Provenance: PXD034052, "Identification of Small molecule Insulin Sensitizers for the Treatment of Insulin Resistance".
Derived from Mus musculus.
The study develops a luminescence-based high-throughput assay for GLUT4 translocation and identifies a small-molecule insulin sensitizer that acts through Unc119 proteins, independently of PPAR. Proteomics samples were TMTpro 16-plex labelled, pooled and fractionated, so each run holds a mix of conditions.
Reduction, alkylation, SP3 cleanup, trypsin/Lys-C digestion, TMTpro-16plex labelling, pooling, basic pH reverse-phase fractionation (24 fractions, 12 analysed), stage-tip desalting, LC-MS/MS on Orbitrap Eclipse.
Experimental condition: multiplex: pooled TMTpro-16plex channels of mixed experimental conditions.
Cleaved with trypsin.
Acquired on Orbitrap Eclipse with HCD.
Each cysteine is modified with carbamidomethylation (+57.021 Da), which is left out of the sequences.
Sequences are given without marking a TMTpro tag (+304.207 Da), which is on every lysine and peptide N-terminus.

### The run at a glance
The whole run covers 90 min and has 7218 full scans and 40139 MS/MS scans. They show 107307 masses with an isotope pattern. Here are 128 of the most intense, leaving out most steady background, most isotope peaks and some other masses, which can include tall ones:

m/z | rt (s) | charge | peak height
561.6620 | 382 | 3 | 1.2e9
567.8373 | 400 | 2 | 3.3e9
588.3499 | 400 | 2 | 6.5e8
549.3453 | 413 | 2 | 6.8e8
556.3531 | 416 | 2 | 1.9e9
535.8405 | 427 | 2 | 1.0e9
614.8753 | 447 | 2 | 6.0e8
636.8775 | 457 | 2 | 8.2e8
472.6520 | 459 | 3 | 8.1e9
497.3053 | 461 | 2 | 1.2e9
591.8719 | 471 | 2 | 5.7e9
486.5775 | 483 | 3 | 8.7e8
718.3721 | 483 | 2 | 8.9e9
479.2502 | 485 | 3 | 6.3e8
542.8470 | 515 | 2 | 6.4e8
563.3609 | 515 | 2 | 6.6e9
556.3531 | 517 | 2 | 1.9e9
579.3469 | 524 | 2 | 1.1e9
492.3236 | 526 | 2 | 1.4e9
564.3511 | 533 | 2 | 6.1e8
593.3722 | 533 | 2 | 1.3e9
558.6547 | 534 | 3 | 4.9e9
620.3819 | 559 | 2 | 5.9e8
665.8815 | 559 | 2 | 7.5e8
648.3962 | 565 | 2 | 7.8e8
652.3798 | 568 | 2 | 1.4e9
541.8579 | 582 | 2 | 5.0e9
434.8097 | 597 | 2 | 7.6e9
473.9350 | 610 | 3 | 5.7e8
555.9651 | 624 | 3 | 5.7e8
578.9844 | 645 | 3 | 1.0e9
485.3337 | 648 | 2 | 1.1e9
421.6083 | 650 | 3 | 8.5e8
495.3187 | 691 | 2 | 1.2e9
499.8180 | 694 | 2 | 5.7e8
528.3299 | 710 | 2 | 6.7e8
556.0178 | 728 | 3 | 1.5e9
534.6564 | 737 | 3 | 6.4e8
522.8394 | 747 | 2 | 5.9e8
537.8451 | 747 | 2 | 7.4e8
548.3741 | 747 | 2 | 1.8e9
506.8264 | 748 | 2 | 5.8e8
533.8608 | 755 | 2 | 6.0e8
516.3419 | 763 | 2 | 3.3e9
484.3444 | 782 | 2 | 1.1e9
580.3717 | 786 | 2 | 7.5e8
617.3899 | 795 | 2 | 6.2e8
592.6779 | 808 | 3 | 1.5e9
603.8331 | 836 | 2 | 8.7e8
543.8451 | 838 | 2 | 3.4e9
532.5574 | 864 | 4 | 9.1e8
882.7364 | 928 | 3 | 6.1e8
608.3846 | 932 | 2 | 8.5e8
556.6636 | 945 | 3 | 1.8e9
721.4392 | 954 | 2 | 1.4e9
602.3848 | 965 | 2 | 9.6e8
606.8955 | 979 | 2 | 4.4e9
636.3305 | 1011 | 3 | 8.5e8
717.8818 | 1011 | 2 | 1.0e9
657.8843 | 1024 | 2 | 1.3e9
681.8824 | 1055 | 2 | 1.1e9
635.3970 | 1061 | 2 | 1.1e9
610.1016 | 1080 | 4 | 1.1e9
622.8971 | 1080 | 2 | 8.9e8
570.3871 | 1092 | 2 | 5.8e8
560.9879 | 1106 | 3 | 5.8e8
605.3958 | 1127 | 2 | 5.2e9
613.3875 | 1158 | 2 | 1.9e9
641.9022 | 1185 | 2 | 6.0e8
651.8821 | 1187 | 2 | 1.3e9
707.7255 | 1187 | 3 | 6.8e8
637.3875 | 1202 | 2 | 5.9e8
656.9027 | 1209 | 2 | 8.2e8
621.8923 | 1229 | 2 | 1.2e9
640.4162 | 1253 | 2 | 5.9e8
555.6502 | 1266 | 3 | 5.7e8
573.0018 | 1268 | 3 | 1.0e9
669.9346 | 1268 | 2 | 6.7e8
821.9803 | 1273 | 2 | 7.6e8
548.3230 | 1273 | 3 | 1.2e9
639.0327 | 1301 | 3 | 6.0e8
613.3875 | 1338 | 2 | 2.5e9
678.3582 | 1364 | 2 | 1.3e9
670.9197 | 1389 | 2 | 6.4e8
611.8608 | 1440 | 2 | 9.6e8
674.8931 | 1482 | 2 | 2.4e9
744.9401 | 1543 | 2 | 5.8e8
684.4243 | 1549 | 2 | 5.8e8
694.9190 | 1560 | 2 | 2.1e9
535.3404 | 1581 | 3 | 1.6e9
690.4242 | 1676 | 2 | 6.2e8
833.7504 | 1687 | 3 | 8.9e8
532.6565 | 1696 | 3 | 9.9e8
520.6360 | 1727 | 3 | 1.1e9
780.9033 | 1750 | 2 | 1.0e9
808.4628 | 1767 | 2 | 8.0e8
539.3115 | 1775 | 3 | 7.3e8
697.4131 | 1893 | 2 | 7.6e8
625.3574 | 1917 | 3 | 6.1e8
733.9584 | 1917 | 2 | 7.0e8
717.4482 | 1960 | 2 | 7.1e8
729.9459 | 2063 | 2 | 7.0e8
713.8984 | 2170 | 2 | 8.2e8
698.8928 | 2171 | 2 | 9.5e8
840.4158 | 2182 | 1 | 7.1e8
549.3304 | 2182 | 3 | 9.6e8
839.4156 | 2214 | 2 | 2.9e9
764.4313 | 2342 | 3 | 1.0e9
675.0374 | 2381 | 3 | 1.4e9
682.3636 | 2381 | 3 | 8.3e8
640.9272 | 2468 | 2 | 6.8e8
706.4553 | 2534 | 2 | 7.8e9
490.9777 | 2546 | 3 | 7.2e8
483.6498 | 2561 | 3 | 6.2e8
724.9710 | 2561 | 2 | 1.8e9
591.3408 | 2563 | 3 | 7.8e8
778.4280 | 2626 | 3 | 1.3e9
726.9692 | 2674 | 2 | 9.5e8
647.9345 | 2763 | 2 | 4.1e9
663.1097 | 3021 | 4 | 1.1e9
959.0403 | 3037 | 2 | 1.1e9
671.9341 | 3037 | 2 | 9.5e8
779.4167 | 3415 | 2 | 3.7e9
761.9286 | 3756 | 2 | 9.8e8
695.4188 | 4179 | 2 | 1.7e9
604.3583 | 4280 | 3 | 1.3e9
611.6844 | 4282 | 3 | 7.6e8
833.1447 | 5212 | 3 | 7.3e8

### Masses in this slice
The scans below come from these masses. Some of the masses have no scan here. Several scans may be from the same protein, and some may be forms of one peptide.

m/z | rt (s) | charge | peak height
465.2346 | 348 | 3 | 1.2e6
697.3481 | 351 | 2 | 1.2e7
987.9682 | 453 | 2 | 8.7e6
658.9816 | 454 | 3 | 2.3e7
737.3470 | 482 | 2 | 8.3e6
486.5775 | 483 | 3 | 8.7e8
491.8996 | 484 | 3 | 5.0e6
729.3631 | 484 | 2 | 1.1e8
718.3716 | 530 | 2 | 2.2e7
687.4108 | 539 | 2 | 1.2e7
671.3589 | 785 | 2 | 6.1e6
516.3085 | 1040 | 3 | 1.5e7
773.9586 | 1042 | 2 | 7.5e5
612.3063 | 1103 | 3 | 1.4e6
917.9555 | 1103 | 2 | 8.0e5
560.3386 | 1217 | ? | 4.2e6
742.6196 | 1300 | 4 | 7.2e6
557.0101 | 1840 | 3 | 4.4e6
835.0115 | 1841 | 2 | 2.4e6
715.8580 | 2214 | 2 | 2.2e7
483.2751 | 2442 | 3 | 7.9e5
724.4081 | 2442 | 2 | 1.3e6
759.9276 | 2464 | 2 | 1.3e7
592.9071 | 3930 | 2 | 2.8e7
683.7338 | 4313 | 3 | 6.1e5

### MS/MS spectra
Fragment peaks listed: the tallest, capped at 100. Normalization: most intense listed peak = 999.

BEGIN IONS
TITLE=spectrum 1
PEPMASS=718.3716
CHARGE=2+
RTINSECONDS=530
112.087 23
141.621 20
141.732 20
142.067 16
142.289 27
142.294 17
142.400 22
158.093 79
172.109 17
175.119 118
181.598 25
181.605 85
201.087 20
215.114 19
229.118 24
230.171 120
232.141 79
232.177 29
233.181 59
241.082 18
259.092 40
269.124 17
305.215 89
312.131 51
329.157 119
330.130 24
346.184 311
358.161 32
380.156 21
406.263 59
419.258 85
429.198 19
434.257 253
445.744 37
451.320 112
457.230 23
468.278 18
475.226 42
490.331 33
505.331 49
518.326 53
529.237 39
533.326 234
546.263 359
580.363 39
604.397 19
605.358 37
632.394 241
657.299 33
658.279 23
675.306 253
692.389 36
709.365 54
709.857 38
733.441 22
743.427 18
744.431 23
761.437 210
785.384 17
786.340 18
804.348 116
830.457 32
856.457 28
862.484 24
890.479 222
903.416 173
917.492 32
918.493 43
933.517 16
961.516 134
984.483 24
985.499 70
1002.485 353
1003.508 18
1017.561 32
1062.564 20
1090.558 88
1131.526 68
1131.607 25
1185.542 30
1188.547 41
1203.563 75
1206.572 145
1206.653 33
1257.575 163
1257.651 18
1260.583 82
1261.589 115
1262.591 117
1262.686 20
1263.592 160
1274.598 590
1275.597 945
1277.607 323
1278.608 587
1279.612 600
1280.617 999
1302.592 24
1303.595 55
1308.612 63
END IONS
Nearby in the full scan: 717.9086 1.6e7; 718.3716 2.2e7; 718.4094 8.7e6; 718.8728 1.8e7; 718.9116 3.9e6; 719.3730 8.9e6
What it could be: {"EVVEEAENGR": "secure"}
Source protein: Prothymosin alpha (Ptma, P26350)
Peak assignments: immonium R-NH3 at 112.087, y1-NH3 at 158.093, y1 at 175.119, y2-NH3 at 215.114, y2 at 232.141, intact tag at 305.215, y3-NH3 at 329.157, int(EEA) at 330.130, y3 at 346.184, int(VEE) at 358.161, a1 at 406.263, int(VEEA) at 429.198, b1 at 434.257, int(VVEE) at 457.230, y4 at 475.226, a2 at 505.331, y5-NH3 at 529.237, b2 at 533.326, y5 at 546.263, a3 at 604.397, b3 at 632.394, y6-H2O at 657.299, y6-NH3 at 658.279, y6 at 675.306, precursor-H2O++ at 709.365, precursor-NH3++ at 709.857, a4 at 733.441, b4-H2O at 743.427, b4 at 761.437, y7-H2O at 786.340, y7 at 804.348, a5 at 862.484, b5 at 890.479, y8 at 903.416, a6 at 933.517, b6 at 961.516, y9-H2O at 984.483, y9 at 1002.485, a7 at 1062.564, b7 at 1090.558

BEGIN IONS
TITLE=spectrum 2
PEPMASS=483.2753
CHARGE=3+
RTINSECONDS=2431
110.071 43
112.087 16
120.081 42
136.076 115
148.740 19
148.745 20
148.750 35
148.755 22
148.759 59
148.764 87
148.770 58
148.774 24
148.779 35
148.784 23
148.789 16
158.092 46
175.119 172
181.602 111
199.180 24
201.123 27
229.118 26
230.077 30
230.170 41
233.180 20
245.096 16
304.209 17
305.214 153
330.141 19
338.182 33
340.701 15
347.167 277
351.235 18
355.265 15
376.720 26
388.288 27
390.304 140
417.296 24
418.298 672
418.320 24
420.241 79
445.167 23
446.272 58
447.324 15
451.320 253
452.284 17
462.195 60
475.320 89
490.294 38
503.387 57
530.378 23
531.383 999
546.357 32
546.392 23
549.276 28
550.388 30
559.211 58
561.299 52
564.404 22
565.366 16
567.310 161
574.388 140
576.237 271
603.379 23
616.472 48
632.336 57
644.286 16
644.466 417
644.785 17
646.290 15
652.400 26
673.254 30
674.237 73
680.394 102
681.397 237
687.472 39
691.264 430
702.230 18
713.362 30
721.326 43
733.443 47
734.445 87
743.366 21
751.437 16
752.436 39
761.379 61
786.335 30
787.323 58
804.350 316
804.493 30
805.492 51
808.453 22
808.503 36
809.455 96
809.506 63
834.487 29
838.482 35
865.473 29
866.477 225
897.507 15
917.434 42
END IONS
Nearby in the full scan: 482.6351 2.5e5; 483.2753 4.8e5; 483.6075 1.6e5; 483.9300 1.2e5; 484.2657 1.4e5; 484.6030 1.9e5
What it could be: {"ILILDNDGDR": "secure"}
Source protein: Coatomer subunit zeta-1 (Copz1, P61924)
Peak assignments: immonium R-NH3 at 112.087, y1-NH3 at 158.092, y1 at 175.119, int(LD-CO) at 201.123, int(LD) at 229.118, int(DN) at 230.077, intact tag at 305.214, y3-NH3 at 330.141, y3 at 347.167, a1 at 390.304, b1 at 418.298, y4-NH3 at 445.167, y4 at 462.195, a2 at 503.387, b2 at 531.383, y5-NH3 at 559.211, y5 at 576.237, a3 at 616.472, b3 at 644.466, y6-H2O at 673.254, y6-NH3 at 674.237, y6 at 691.264, y7-H2O at 786.335, y7-NH3 at 787.323, y7 at 804.350, y8 at 917.434

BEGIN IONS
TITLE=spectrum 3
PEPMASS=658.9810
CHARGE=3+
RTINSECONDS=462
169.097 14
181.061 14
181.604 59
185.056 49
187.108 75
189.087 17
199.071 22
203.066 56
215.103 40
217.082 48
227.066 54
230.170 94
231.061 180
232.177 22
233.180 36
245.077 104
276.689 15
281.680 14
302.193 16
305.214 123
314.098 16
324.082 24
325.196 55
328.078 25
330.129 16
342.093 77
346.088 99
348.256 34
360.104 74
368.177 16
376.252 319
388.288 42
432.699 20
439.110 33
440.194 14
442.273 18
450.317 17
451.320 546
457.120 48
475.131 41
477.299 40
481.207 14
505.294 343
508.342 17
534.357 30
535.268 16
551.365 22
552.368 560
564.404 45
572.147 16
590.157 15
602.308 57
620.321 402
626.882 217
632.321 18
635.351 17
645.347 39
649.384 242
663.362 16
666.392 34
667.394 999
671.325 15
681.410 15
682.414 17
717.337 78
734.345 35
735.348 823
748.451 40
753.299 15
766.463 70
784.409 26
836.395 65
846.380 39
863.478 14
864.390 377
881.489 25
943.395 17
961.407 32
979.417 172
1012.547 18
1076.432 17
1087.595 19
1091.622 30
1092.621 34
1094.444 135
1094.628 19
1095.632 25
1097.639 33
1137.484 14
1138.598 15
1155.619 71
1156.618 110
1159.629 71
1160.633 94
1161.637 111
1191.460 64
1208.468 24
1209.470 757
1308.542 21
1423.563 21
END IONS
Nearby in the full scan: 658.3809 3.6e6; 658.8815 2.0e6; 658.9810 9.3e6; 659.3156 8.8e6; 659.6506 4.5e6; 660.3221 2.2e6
What it could be: {"AEDDEDDDVDTK": "secure"}
Source protein: Prothymosin alpha (Ptma, P26350)
Peak assignments: int(DV-CO) at 187.108, int(DT-CO) at 189.087, int(DT-H2O) at 199.071, int(DD-CO) at 203.066, int(DV) at 215.103, int(DT) at 217.082, int(ED-H2O) at 227.066, int(DD) at 231.061, int(ED) at 245.077, y2++ at 276.689, intact tag at 305.214, y3-H2O++ at 325.196, int(DDV) at 330.129, int(EDD-H2O) at 342.093, int(DDD) at 346.088, a1 at 348.256, int(EDD) at 360.104, b1 at 376.252, y1 at 451.320, int(DDED) at 475.131, a2 at 477.299, b2 at 505.294, y2-H2O at 534.357, y2 at 552.368, b3-H2O at 602.308, b3 at 620.321, y3-H2O at 649.384, y3 at 667.394, b4-H2O at 717.337, b4 at 735.348, y4-H2O at 748.451, y4 at 766.463, a5 at 836.395, b5-H2O at 846.380, y5-H2O at 863.478, b5 at 864.390, y5 at 881.489, b6-H2O at 961.407, b6 at 979.417, b7-H2O at 1076.432, b7 at 1094.444, b8-H2O at 1191.460, b8 at 1209.470, b9 at 1308.542, b10 at 1423.563

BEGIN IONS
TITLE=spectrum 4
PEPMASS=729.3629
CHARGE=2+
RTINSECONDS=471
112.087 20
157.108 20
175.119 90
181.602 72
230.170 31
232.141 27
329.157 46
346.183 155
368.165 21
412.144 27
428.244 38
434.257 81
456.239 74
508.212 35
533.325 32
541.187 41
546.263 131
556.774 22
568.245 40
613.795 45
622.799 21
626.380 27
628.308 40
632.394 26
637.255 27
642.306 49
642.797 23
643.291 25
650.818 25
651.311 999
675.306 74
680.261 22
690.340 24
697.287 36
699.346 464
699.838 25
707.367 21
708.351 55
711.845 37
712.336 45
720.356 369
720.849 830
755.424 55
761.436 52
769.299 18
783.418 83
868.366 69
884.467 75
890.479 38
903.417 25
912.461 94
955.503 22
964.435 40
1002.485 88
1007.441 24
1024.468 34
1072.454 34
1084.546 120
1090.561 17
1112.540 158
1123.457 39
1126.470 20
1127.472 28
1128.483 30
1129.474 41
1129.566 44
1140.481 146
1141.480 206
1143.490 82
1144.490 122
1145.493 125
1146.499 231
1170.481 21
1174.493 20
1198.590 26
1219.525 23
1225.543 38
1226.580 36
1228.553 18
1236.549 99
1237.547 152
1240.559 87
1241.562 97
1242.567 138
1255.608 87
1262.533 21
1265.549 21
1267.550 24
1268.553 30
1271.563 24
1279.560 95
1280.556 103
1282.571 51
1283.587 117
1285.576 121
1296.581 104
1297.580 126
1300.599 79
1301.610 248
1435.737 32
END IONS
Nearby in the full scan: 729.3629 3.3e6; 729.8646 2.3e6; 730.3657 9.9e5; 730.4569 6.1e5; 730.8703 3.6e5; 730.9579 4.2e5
Compared with scan 1, the neutral mass is about 21.98 Da heavier. Shared peaks include that scan's b1, b2, b3, y1, y2, y3, y5 and y6. Moved by the same mass: that scan's b4 to 783.418, b5 to 912.461, b7 to 1112.540, y9 to 1024.468.
What it could be: {"EVVEEAENGR and a sodium ion in place of a proton (+21.982 Da), position not fixed by the fragments": "probable"}
Source protein: Prothymosin alpha (Ptma, P26350)
Peak assignments: immonium R-NH3 at 112.087, y1-H2O at 157.108, y1 at 175.119, y2 at 232.141, y3-NH3 at 329.157, y3 at 346.183, b1 at 434.257, b2 at 533.325, y5 at 546.263, b3 at 632.394, y6 at 675.306, precursor-H2O++ at 720.356, precursor-NH3++ at 720.849, a4 at 755.424, b4 at 783.418, a5 at 884.467, b5 at 912.461, y9-NH3 at 1007.441, y9 at 1024.468, a7 at 1084.546, b7 at 1112.540, a8 at 1198.590, b8 at 1226.580

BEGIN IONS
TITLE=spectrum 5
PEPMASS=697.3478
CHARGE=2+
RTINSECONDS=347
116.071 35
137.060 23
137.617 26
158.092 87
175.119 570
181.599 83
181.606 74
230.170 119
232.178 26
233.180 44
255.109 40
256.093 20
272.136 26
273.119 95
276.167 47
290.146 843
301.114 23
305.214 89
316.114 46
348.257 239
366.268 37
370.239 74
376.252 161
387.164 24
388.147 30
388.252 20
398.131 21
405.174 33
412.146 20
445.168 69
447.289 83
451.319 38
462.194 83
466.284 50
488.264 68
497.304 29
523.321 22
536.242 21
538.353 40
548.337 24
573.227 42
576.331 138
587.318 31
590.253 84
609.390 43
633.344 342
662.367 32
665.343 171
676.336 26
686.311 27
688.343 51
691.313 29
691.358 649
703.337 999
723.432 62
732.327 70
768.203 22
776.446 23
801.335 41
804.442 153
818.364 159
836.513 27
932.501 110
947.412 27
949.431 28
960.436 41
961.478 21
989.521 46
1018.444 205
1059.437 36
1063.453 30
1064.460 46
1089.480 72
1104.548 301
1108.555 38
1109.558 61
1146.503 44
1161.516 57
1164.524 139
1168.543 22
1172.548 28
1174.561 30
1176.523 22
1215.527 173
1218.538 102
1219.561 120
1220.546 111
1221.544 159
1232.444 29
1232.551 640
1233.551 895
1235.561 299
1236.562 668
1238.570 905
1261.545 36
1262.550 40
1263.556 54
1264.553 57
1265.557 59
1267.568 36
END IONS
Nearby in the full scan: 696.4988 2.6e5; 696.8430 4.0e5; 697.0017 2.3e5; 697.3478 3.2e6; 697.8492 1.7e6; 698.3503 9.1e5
What it could be: {"AAEDIQGDDR": "secure"}
Source protein: Platelet-activating factor acetylhydrolase IB subunit alpha2 (Pafah1b2, Q61206)
Peak assignments: y1-NH3 at 158.092, y1 at 175.119, y2-H2O at 272.136, y2-NH3 at 273.119, y2 at 290.146, int(QGD) at 301.114, intact tag at 305.214, int(AED) at 316.114, a1 at 348.257, b1 at 376.252, y3-H2O at 387.164, y3-NH3 at 388.147, y3 at 405.174, y4-NH3 at 445.168, b2 at 447.289, y4 at 462.194, a3 at 548.337, y5-NH3 at 573.227, b3 at 576.331, y5 at 590.253, y6-NH3 at 686.311, precursor-H2O++ at 688.343, b4 at 691.358, y6 at 703.337, a5 at 776.446, y7-NH3 at 801.335, b5 at 804.442, y7 at 818.364, b6 at 932.501, y8 at 947.412, b7 at 989.521, y9 at 1018.444, b8 at 1104.548

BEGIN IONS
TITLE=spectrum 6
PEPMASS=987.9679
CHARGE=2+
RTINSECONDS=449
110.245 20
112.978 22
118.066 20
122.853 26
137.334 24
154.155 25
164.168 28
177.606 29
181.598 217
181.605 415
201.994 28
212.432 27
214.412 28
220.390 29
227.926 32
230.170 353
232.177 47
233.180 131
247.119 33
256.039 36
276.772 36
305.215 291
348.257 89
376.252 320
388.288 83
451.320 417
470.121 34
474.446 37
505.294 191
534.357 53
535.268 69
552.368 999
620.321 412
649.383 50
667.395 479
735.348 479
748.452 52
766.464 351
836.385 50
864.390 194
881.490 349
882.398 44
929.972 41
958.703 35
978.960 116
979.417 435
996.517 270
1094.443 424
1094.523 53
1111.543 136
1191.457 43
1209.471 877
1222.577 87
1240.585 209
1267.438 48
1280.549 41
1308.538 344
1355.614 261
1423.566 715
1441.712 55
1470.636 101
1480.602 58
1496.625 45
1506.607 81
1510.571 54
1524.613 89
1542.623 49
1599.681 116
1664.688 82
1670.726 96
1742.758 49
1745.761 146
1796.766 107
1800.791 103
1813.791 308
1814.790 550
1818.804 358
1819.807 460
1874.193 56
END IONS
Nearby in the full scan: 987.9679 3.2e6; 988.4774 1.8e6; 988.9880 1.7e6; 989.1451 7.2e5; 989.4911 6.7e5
The same neutral mass as scan 3, at another charge and at about the same time. The peaks in common include that scan's b8, b9, b10, y1, y2, y3, y4 and y5.
What it could be: {"AEDDEDDDVDTK": "secure"}
Source protein: Prothymosin alpha (Ptma, P26350)
Peak assignments: intact tag at 305.215, a1 at 348.257, b1 at 376.252, y1 at 451.320, b2 at 505.294, y2-H2O at 534.357, y2 at 552.368, b3 at 620.321, y3-H2O at 649.383, y3 at 667.395, b4 at 735.348, y4-H2O at 748.452, y4 at 766.464, b5 at 864.390, y5 at 881.490, precursor-H2O++ at 978.960, b6 at 979.417, y6 at 996.517, b7 at 1094.443, y7-NH3 at 1094.523, y7 at 1111.543, b8-H2O at 1191.457, b8 at 1209.471, y8-H2O at 1222.577, y8 at 1240.585, a9 at 1280.549, b9 at 1308.538, y9 at 1355.614, b10 at 1423.566, y10 at 1470.636, a11 at 1496.625, b11-H2O at 1506.607, b11 at 1524.613, y11 at 1599.681

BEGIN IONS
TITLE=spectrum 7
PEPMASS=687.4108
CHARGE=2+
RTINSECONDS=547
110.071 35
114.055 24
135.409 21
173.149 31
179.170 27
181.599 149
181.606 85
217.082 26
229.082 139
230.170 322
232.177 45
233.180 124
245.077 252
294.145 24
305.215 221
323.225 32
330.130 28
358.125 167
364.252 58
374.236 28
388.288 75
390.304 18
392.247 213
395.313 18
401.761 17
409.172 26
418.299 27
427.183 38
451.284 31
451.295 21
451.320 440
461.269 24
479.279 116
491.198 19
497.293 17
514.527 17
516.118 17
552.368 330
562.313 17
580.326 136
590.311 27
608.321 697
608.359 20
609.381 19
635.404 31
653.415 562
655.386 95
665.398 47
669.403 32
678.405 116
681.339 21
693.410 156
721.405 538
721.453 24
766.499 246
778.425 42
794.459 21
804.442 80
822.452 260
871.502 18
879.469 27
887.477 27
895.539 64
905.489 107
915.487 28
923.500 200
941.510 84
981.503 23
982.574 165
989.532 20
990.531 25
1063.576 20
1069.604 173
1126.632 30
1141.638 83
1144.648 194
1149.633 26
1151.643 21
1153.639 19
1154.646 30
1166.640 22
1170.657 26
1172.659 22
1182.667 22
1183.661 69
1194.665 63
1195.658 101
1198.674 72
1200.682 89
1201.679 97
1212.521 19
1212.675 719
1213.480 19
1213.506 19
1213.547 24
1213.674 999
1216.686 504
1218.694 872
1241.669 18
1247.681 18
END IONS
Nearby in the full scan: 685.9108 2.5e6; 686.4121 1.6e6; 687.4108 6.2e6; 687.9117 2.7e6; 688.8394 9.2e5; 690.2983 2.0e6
What it could be: {"SSEITTK": "secure"}
Source protein: Prothymosin alpha (Ptma, P26350)
Peak assignments: intact tag at 305.215, a1 at 364.252, b1 at 392.247, a2 at 451.284, y1 at 451.320, b2-H2O at 461.269, b2 at 479.279, y2 at 552.368, a3 at 580.326, b3-H2O at 590.311, b3 at 608.321, y3-H2O at 635.404, y3 at 653.415, precursor-H2O++ at 678.405, a4 at 693.410, b4 at 721.405, y4 at 766.499, a5 at 794.459, b5-H2O at 804.442, b5 at 822.452, y5 at 895.539, b6-H2O at 905.489, b6 at 923.500, y6 at 982.574

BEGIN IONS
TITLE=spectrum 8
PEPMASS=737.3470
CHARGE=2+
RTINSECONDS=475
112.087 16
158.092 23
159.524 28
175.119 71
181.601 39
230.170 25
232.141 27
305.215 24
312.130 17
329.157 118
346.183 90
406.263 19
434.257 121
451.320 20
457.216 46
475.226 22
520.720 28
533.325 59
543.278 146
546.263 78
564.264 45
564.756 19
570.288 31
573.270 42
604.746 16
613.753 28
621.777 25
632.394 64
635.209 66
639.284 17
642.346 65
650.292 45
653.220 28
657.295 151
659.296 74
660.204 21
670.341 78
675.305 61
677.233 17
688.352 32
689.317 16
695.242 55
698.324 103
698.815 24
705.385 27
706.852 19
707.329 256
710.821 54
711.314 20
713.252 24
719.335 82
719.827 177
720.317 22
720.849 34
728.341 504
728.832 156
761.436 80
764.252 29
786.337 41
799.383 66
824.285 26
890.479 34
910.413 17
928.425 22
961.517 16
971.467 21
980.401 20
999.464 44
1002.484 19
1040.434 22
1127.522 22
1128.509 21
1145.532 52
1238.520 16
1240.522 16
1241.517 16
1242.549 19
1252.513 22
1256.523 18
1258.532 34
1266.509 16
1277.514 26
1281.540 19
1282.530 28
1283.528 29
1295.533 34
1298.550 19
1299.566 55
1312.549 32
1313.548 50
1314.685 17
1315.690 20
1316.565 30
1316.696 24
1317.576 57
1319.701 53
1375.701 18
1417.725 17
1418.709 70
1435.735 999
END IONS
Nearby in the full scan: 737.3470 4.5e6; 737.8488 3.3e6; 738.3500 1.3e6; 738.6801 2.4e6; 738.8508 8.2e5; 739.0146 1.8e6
Against scan 1, this peptide measures about 37.95 Da heavier. The peaks in common include that scan's b2, b3, y1, y2, y3, y4, y5 and y6. Shifted by that mass: that scan's b4 to 799.383, b5 to 928.425, b6 to 999.464, b7 to 1128.509, y9 to 1040.434.
What it could be: {"EVVEEAENGR, carrying a calcium ion in place of two protons (+37.947 Da) at an undetermined site": "probable"}
Source protein: Prothymosin alpha (Ptma, P26350)
Peak assignments: immonium R-NH3 at 112.087, y1-NH3 at 158.092, y1 at 175.119, y2 at 232.141, intact tag at 305.215, y3-NH3 at 329.157, y3 at 346.183, a1 at 406.263, b1 at 434.257, y4-H2O at 457.216, y4 at 475.226, y9++ at 520.720, b2 at 533.325, y5 at 546.263, b3 at 632.394, y6-H2O at 657.295, y6 at 675.305, precursor-H2O++ at 728.341, precursor-NH3++ at 728.832, b4 at 799.383, y7-H2O at 824.285, b5-H2O at 910.413, b5 at 928.425, a6 at 971.467, b6 at 999.464, y9 at 1040.434, b7 at 1128.509, b8 at 1242.549, b9 at 1299.566

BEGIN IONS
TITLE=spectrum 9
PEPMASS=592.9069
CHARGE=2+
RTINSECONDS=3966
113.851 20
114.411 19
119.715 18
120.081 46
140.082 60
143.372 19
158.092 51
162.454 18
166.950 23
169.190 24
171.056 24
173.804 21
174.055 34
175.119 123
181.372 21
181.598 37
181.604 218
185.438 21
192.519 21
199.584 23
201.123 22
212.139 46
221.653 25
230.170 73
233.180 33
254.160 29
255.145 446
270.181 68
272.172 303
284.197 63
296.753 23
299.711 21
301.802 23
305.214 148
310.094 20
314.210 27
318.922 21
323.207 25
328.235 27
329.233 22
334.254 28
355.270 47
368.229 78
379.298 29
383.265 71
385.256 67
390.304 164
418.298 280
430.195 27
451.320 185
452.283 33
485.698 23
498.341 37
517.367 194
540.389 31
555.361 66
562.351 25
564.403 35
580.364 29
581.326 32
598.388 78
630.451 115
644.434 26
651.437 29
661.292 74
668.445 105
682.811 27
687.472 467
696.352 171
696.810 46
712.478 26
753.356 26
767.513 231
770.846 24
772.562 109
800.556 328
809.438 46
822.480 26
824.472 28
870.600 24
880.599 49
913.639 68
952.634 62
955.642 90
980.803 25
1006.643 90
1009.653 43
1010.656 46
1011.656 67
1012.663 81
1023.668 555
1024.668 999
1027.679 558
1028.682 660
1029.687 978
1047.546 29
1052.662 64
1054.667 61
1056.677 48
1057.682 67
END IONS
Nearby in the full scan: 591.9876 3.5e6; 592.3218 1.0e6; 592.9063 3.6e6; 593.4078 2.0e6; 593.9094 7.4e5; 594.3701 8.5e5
What it could be: {"IVLGLLPR": "secure"}
Source protein: Platelet-activating factor acetylhydrolase IB subunit alpha2 (Pafah1b2, Q61206)
Peak assignments: y1-NH3 at 158.092, y1 at 175.119, y2-H2O at 254.160, y2-NH3 at 255.145, int(VLG) at 270.181, y2 at 272.172, int(LGL) at 284.197, intact tag at 305.214, y3-NH3 at 368.229, int(VLGL) at 383.265, y3 at 385.256, a1 at 390.304, b1 at 418.298, y4 at 498.341, b2 at 517.367, y5 at 555.361, b3 at 630.451, y6 at 668.445, b4 at 687.472, y7 at 767.513, a5 at 772.562, b5 at 800.556, b6 at 913.639

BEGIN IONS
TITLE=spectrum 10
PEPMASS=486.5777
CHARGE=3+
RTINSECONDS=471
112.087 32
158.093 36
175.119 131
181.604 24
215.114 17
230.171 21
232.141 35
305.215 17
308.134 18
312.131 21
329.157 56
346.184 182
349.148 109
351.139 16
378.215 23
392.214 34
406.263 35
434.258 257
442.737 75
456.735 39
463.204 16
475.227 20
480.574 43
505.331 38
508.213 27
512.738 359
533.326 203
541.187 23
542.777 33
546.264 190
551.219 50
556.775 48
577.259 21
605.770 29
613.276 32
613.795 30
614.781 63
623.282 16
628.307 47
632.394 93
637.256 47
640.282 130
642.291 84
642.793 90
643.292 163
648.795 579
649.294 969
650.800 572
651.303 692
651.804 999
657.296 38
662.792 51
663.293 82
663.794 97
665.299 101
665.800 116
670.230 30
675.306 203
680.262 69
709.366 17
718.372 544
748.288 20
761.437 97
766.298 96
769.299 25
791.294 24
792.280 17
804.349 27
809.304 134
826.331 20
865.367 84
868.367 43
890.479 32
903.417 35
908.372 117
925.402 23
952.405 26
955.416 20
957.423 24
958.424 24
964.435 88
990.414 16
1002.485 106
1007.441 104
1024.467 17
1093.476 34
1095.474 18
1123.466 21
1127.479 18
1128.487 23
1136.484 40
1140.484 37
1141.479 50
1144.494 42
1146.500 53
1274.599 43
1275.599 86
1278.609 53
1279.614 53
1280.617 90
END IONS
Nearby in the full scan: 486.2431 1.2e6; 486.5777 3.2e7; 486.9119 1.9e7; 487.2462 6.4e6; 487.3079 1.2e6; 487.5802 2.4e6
Same neutral mass as scan 4, in a different charge state and at about the same time. A modification may sit on another residue here, which would move the fragments between the two sites. The peaks in common include that scan's b1, b2, b3, y1, y2, y3, y5 and y9.
What it could be: {"EVVEEAENGR plus a sodium ion in place of a proton (+21.982 Da), site not determined": "probable"}
Source protein: Prothymosin alpha (Ptma, P26350)
Peak assignments: immonium R-NH3 at 112.087, y1-NH3 at 158.093, y1 at 175.119, y2-NH3 at 215.114, y2 at 232.141, intact tag at 305.215, y3-NH3 at 329.157, y3 at 346.184, y6++ at 349.148, a1 at 406.263, b1 at 434.258, y8++ at 463.204, y4 at 475.227, precursor-H2O+++ at 480.574, a2 at 505.331, y9++ at 512.738, b2 at 533.326, y5 at 546.264, b3 at 632.394, y6-NH3 at 680.262, b4 at 761.437, y7-NH3 at 809.304, y7 at 826.331, y8-NH3 at 908.372, y8 at 925.402, y9-NH3 at 1007.441, y9 at 1024.467

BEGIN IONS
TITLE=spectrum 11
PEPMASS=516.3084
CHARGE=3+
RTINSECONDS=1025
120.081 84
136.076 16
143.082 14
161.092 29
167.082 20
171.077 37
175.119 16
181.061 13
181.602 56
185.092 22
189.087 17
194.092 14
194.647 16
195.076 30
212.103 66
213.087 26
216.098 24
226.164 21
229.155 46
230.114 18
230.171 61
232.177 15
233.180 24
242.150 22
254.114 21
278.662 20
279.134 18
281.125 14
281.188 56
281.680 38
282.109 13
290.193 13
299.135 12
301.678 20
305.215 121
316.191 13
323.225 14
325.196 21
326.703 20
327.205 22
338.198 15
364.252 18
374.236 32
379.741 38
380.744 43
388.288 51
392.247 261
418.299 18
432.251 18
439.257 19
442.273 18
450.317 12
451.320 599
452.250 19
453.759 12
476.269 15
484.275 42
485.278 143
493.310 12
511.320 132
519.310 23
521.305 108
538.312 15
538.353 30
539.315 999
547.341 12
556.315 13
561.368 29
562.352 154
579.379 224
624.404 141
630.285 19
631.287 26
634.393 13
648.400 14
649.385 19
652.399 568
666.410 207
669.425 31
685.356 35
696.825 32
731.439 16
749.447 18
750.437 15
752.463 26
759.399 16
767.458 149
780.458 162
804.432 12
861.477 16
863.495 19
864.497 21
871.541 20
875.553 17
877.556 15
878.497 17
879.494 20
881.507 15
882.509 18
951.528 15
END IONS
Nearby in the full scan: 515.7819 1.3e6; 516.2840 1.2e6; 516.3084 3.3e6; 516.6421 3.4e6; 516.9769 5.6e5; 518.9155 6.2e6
What it could be: {"SFIQTSQK": "secure"}
Source protein: Protein S100-A11 (S100a11, P50543)
Peak assignments: immonium F at 120.081, int(TS-CO) at 161.092, int(TS-H2O) at 171.077, int(TS) at 189.087, int(QT-H2O) at 212.103, int(SQ) at 216.098, y1++ at 226.164, int(QT) at 230.114, int(IQ) at 242.150, y2-NH3++ at 281.680, y2++ at 290.193, intact tag at 305.215, y3-NH3++ at 325.196, a1 at 364.252, b1 at 392.247, y5-H2O++ at 439.257, y1 at 451.320, a2 at 511.320, b2-H2O at 521.305, b2 at 539.315, y2-H2O at 561.368, y2-NH3 at 562.352, y2 at 579.379, a3 at 624.404, b3-H2O at 634.393, y3-H2O at 648.400, y3-NH3 at 649.385, b3 at 652.399, y3 at 666.410, y4-H2O at 749.447, y4-NH3 at 750.437, a4 at 752.463, y4 at 767.458, b4 at 780.458, b5-H2O at 863.495, y5-NH3 at 878.497, b5 at 881.507

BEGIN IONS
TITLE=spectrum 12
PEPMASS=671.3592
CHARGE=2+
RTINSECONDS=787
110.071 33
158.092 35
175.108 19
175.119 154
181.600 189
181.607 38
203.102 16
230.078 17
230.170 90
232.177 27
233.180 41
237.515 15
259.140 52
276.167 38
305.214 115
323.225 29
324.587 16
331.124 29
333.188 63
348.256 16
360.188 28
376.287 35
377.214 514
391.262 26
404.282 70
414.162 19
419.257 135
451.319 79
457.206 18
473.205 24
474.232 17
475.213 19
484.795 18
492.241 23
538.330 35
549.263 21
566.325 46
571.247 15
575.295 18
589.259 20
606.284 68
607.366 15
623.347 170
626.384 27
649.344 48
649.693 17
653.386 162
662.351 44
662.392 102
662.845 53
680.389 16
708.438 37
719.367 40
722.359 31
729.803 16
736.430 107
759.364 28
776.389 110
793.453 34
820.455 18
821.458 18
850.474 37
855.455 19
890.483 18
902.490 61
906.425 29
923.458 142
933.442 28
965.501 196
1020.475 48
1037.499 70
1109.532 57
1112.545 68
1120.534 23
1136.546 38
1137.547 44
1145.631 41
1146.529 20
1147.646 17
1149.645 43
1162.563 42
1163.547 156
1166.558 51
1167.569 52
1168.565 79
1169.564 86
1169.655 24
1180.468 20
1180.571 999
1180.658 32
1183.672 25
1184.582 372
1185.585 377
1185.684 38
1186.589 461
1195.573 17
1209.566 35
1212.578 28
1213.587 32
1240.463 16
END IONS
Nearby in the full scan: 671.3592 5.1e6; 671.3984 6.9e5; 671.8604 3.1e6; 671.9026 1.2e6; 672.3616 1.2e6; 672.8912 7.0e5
What it could be: {"NFGIGGDTTR": "secure"}
Source protein: Platelet-activating factor acetylhydrolase IB subunit alpha2 (Pafah1b2, Q61206)
Peak assignments: y1-NH3 at 158.092, y1 at 175.119, int(GGD) at 230.078, y2-NH3 at 259.140, y2 at 276.167, intact tag at 305.214, int(GGDT) at 331.124, y7++ at 360.188, y3 at 377.214, a1 at 391.262, b1 at 419.257, y4-H2O at 474.232, y4-NH3 at 475.213, y4 at 492.241, a2 at 538.330, y5 at 549.263, b2 at 566.325, y6-NH3 at 589.259, y6 at 606.284, b3 at 623.347, precursor-H2O++ at 662.351, precursor-NH3++ at 662.845, a4 at 708.438, y7 at 719.367, b4 at 736.430, y8-NH3 at 759.364, y8 at 776.389, b5 at 793.453, b6 at 850.474, y9-NH3 at 906.425, y9 at 923.458, b7 at 965.501

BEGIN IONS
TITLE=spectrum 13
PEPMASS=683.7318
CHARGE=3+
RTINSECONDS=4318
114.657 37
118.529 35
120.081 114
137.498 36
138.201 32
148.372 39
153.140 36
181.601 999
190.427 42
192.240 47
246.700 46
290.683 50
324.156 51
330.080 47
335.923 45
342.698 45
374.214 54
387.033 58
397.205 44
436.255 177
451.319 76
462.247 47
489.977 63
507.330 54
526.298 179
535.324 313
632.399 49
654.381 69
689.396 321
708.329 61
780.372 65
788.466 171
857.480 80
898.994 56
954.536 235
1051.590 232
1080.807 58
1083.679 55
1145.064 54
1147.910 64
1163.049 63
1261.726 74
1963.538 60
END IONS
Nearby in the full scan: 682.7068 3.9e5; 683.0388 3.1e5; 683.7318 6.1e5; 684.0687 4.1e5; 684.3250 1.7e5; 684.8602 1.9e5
What it could be: {"MVPGVPLPPEIQLAQR": "secure"}
Source protein: Ribosomal RNA processing protein 1 homolog A (Rrp1, P56183)
Peak assignments: int(PPE) at 324.156, y3 at 374.214, b1 at 436.255, a2 at 507.330, y9++ at 526.298, b2 at 535.324, b4 at 689.396, b5 at 788.466, y7 at 857.480, y8 at 954.536, y9 at 1051.590, y11 at 1261.726

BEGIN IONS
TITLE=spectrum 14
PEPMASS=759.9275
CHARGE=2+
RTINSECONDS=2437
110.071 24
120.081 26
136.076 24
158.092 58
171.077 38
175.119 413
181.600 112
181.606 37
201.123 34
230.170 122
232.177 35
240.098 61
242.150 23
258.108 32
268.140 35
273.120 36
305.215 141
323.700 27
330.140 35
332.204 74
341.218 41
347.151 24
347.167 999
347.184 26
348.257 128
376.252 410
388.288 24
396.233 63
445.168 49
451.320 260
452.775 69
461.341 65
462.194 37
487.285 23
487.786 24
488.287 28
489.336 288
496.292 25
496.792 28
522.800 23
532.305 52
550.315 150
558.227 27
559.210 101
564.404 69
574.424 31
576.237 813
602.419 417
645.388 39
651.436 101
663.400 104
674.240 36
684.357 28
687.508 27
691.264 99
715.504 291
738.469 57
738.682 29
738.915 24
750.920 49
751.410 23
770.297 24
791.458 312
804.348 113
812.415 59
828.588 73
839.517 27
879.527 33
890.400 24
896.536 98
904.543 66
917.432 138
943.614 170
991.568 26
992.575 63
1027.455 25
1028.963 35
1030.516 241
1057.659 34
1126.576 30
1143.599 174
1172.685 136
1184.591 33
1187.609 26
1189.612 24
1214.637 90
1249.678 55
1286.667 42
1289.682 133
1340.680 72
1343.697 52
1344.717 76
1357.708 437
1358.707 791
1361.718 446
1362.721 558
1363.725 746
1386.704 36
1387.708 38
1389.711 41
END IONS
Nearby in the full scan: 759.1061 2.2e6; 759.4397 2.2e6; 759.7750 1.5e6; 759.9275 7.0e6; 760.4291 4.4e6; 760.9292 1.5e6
Compared with scan 2, the neutral mass is about 71.04 Da heavier. The peaks in common include scan 2's y1, y3, y4, y5, y6, y7 and y8. Moved by the same mass: scan 2's b1 to 489.336 (b2 here), b2 to 602.419 (b3 here), b3 to 715.504 (b4 here).
What it could be: {"AILILDNDGDR": "secure"}
Source protein: Coatomer subunit zeta-1 (Copz1, P61924)
Peak assignments: y1-NH3 at 158.092, y1 at 175.119, y2-NH3 at 273.120, intact tag at 305.215, y3-NH3 at 330.140, y3 at 347.167, a1 at 348.257, b1 at 376.252, y4-NH3 at 445.168, a2 at 461.341, y4 at 462.194, b2 at 489.336, y5-H2O at 558.227, y5-NH3 at 559.210, a3 at 574.424, y5 at 576.237, b3 at 602.419, y6-NH3 at 674.240, a4 at 687.508, y6 at 691.264, b4 at 715.504, precursor-H2O++ at 750.920, precursor-NH3++ at 751.410, y7 at 804.348, b5 at 828.588, y8 at 917.432, b6 at 943.614, y9 at 1030.516, b7 at 1057.659, y10-NH3 at 1126.576, y10 at 1143.599, b8 at 1172.685

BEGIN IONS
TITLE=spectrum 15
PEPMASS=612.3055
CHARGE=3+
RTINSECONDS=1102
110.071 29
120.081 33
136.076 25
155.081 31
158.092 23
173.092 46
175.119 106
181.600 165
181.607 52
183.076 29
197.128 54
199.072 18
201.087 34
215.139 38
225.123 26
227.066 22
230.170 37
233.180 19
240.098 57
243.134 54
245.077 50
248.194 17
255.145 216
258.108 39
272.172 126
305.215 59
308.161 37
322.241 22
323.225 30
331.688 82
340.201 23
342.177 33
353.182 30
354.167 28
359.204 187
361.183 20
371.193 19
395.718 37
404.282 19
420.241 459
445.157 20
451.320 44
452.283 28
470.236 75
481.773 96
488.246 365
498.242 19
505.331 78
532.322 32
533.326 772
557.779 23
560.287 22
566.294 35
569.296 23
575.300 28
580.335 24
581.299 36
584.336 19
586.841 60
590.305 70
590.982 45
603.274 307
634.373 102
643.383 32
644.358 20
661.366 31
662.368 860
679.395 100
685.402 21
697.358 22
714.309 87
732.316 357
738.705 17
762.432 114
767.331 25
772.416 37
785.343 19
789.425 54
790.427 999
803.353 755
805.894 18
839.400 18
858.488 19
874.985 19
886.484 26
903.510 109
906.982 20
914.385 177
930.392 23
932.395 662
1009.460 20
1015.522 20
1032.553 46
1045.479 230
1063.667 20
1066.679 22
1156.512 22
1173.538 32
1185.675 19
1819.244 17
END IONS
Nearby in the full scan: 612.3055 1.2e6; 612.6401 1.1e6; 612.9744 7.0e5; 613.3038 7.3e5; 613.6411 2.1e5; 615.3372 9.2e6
What it could be: {"DLEQLEAEDESPR": "secure"}
Source protein: Active breakpoint cluster region-related protein (Abr, A0A571BG95)
Peak assignments: y1-NH3 at 158.092, int(EA-CO) at 173.092, y1 at 175.119, int(EA-H2O) at 183.076, int(EA) at 201.087, int(LE-CO) at 215.139, int(LE-H2O) at 225.123, int(ED-H2O) at 227.066, int(EQ-H2O) at 240.098, int(LE) at 243.134, int(ED) at 245.077, y2-NH3 at 255.145, int(EQ) at 258.108, y2 at 272.172, intact tag at 305.215, y3-NH3 at 342.177, int(LEQ-H2O) at 353.182, y3 at 359.204, int(LEQ) at 371.193, b1 at 420.241, int(EAED) at 445.157, y4-H2O at 470.236, y4 at 488.246, a2 at 505.331, b2 at 533.326, y5 at 603.274, a3 at 634.373, b3-H2O at 644.358, b3 at 662.368, y6-H2O at 714.309, y6 at 732.316, a4 at 762.432, b4-H2O at 772.416, y7-H2O at 785.343, b4 at 790.427, y7 at 803.353, b5-NH3 at 886.484, b5 at 903.510, y8-H2O at 914.385, y8 at 932.395, b6-NH3 at 1015.522, b6 at 1032.553, y9 at 1045.479, y10-NH3 at 1156.512, y10 at 1173.538

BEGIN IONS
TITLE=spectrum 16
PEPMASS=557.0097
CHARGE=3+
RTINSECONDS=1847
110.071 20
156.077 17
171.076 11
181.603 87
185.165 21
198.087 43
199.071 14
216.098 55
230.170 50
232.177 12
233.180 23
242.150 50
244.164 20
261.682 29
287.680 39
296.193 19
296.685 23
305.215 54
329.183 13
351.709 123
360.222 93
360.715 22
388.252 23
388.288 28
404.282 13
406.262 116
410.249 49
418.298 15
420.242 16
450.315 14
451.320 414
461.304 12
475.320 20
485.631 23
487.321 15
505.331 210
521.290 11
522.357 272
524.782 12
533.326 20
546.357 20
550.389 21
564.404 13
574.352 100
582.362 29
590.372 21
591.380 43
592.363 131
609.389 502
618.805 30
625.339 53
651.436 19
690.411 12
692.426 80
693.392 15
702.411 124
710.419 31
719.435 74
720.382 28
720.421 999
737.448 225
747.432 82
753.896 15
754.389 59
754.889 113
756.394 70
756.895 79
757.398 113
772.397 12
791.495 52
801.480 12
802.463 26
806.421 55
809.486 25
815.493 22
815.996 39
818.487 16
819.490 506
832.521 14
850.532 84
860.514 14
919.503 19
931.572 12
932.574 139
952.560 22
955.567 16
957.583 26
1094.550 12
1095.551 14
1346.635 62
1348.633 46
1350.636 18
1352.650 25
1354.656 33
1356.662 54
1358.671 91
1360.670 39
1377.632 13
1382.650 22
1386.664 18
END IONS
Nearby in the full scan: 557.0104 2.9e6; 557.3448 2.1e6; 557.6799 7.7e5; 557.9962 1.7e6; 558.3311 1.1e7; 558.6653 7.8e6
What it could be: {"TVSQVLQSAK": "secure"}
Source protein: Coatomer subunit zeta-1 (Copz1, P61924)
Peak assignments: int(SQ-H2O) at 198.087, int(SQ) at 216.098, int(LQ) at 242.150, y2++ at 261.682, y3-H2O++ at 296.193, y3-NH3++ at 296.685, intact tag at 305.215, int(LQS) at 329.183, y4-H2O++ at 360.222, y4-NH3++ at 360.715, b1 at 406.262, y1 at 451.320, b2-H2O at 487.321, b2 at 505.331, y2 at 522.357, b3-H2O at 574.352, y3-H2O at 591.380, b3 at 592.363, y3 at 609.389, a4 at 692.426, b4-H2O at 702.411, y4-H2O at 719.435, b4 at 720.421, y4 at 737.448, a5 at 791.495, b5-H2O at 801.480, b5-NH3 at 802.463, b5 at 819.490, y5-H2O at 832.521, y5 at 850.532, b6 at 932.574

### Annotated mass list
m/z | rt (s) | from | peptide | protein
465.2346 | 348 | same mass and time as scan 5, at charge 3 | AAEDIQGDDR | Pafah1b2
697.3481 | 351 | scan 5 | AAEDIQGDDR | Pafah1b2
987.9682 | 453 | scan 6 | AEDDEDDDVDTK | Ptma
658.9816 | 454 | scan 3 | AEDDEDDDVDTK | Ptma
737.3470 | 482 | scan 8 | EVVEEAENGR plus a calcium ion in place of two protons (+37.947 Da), site not determined | Ptma
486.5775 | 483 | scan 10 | EVVEEAENGR plus a sodium ion in place of a proton (+21.982 Da), site not determined | Ptma
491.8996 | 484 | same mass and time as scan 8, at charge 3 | EVVEEAENGR and a calcium ion in place of two protons (+37.947 Da), position not fixed by the fragments | Ptma
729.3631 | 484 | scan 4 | EVVEEAENGR + a sodium ion in place of a proton (+21.982 Da) (site open) | Ptma
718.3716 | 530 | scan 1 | EVVEEAENGR | Ptma
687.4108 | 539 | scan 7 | SSEITTK | Ptma
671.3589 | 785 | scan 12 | NFGIGGDTTR | Pafah1b2
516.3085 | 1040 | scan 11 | SFIQTSQK | S100a11
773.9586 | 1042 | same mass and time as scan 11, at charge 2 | SFIQTSQK | S100a11
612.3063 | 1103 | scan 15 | DLEQLEAEDESPR | Abr
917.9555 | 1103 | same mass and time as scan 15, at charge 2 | DLEQLEAEDESPR | Abr
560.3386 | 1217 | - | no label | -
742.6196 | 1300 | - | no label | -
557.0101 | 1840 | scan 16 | TVSQVLQSAK | Copz1
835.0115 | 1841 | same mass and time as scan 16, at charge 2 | TVSQVLQSAK | Copz1
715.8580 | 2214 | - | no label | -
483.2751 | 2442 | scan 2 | ILILDNDGDR | Copz1
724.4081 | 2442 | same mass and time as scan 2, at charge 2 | ILILDNDGDR | Copz1
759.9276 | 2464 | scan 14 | AILILDNDGDR | Copz1
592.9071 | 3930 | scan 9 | IVLGLLPR | Pafah1b2
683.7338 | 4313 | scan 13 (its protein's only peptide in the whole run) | MVPGVPLPPEIQLAQR | Rrp1 (rests on one peptide)

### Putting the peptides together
- Scans 1, 3, 4, 6, 7, 8 and 10: 3 peptides of Prothymosin alpha (Ptma, P26350). These scans cover residues 9-15, 22-31 and 92-103 of its 111 residues.
- Scans 2, 14 and 16: 3 peptides of Coatomer subunit zeta-1 (Copz1, P61924). These scans cover residues 15-25 and 159-168 of its 177 residues.
- Scans 5, 9 and 12: 3 peptides of Platelet-activating factor acetylhydrolase IB subunit alpha2 (Pafah1b2, Q61206). These scans cover residues 14-23, 70-79 and 135-142 of its 229 residues.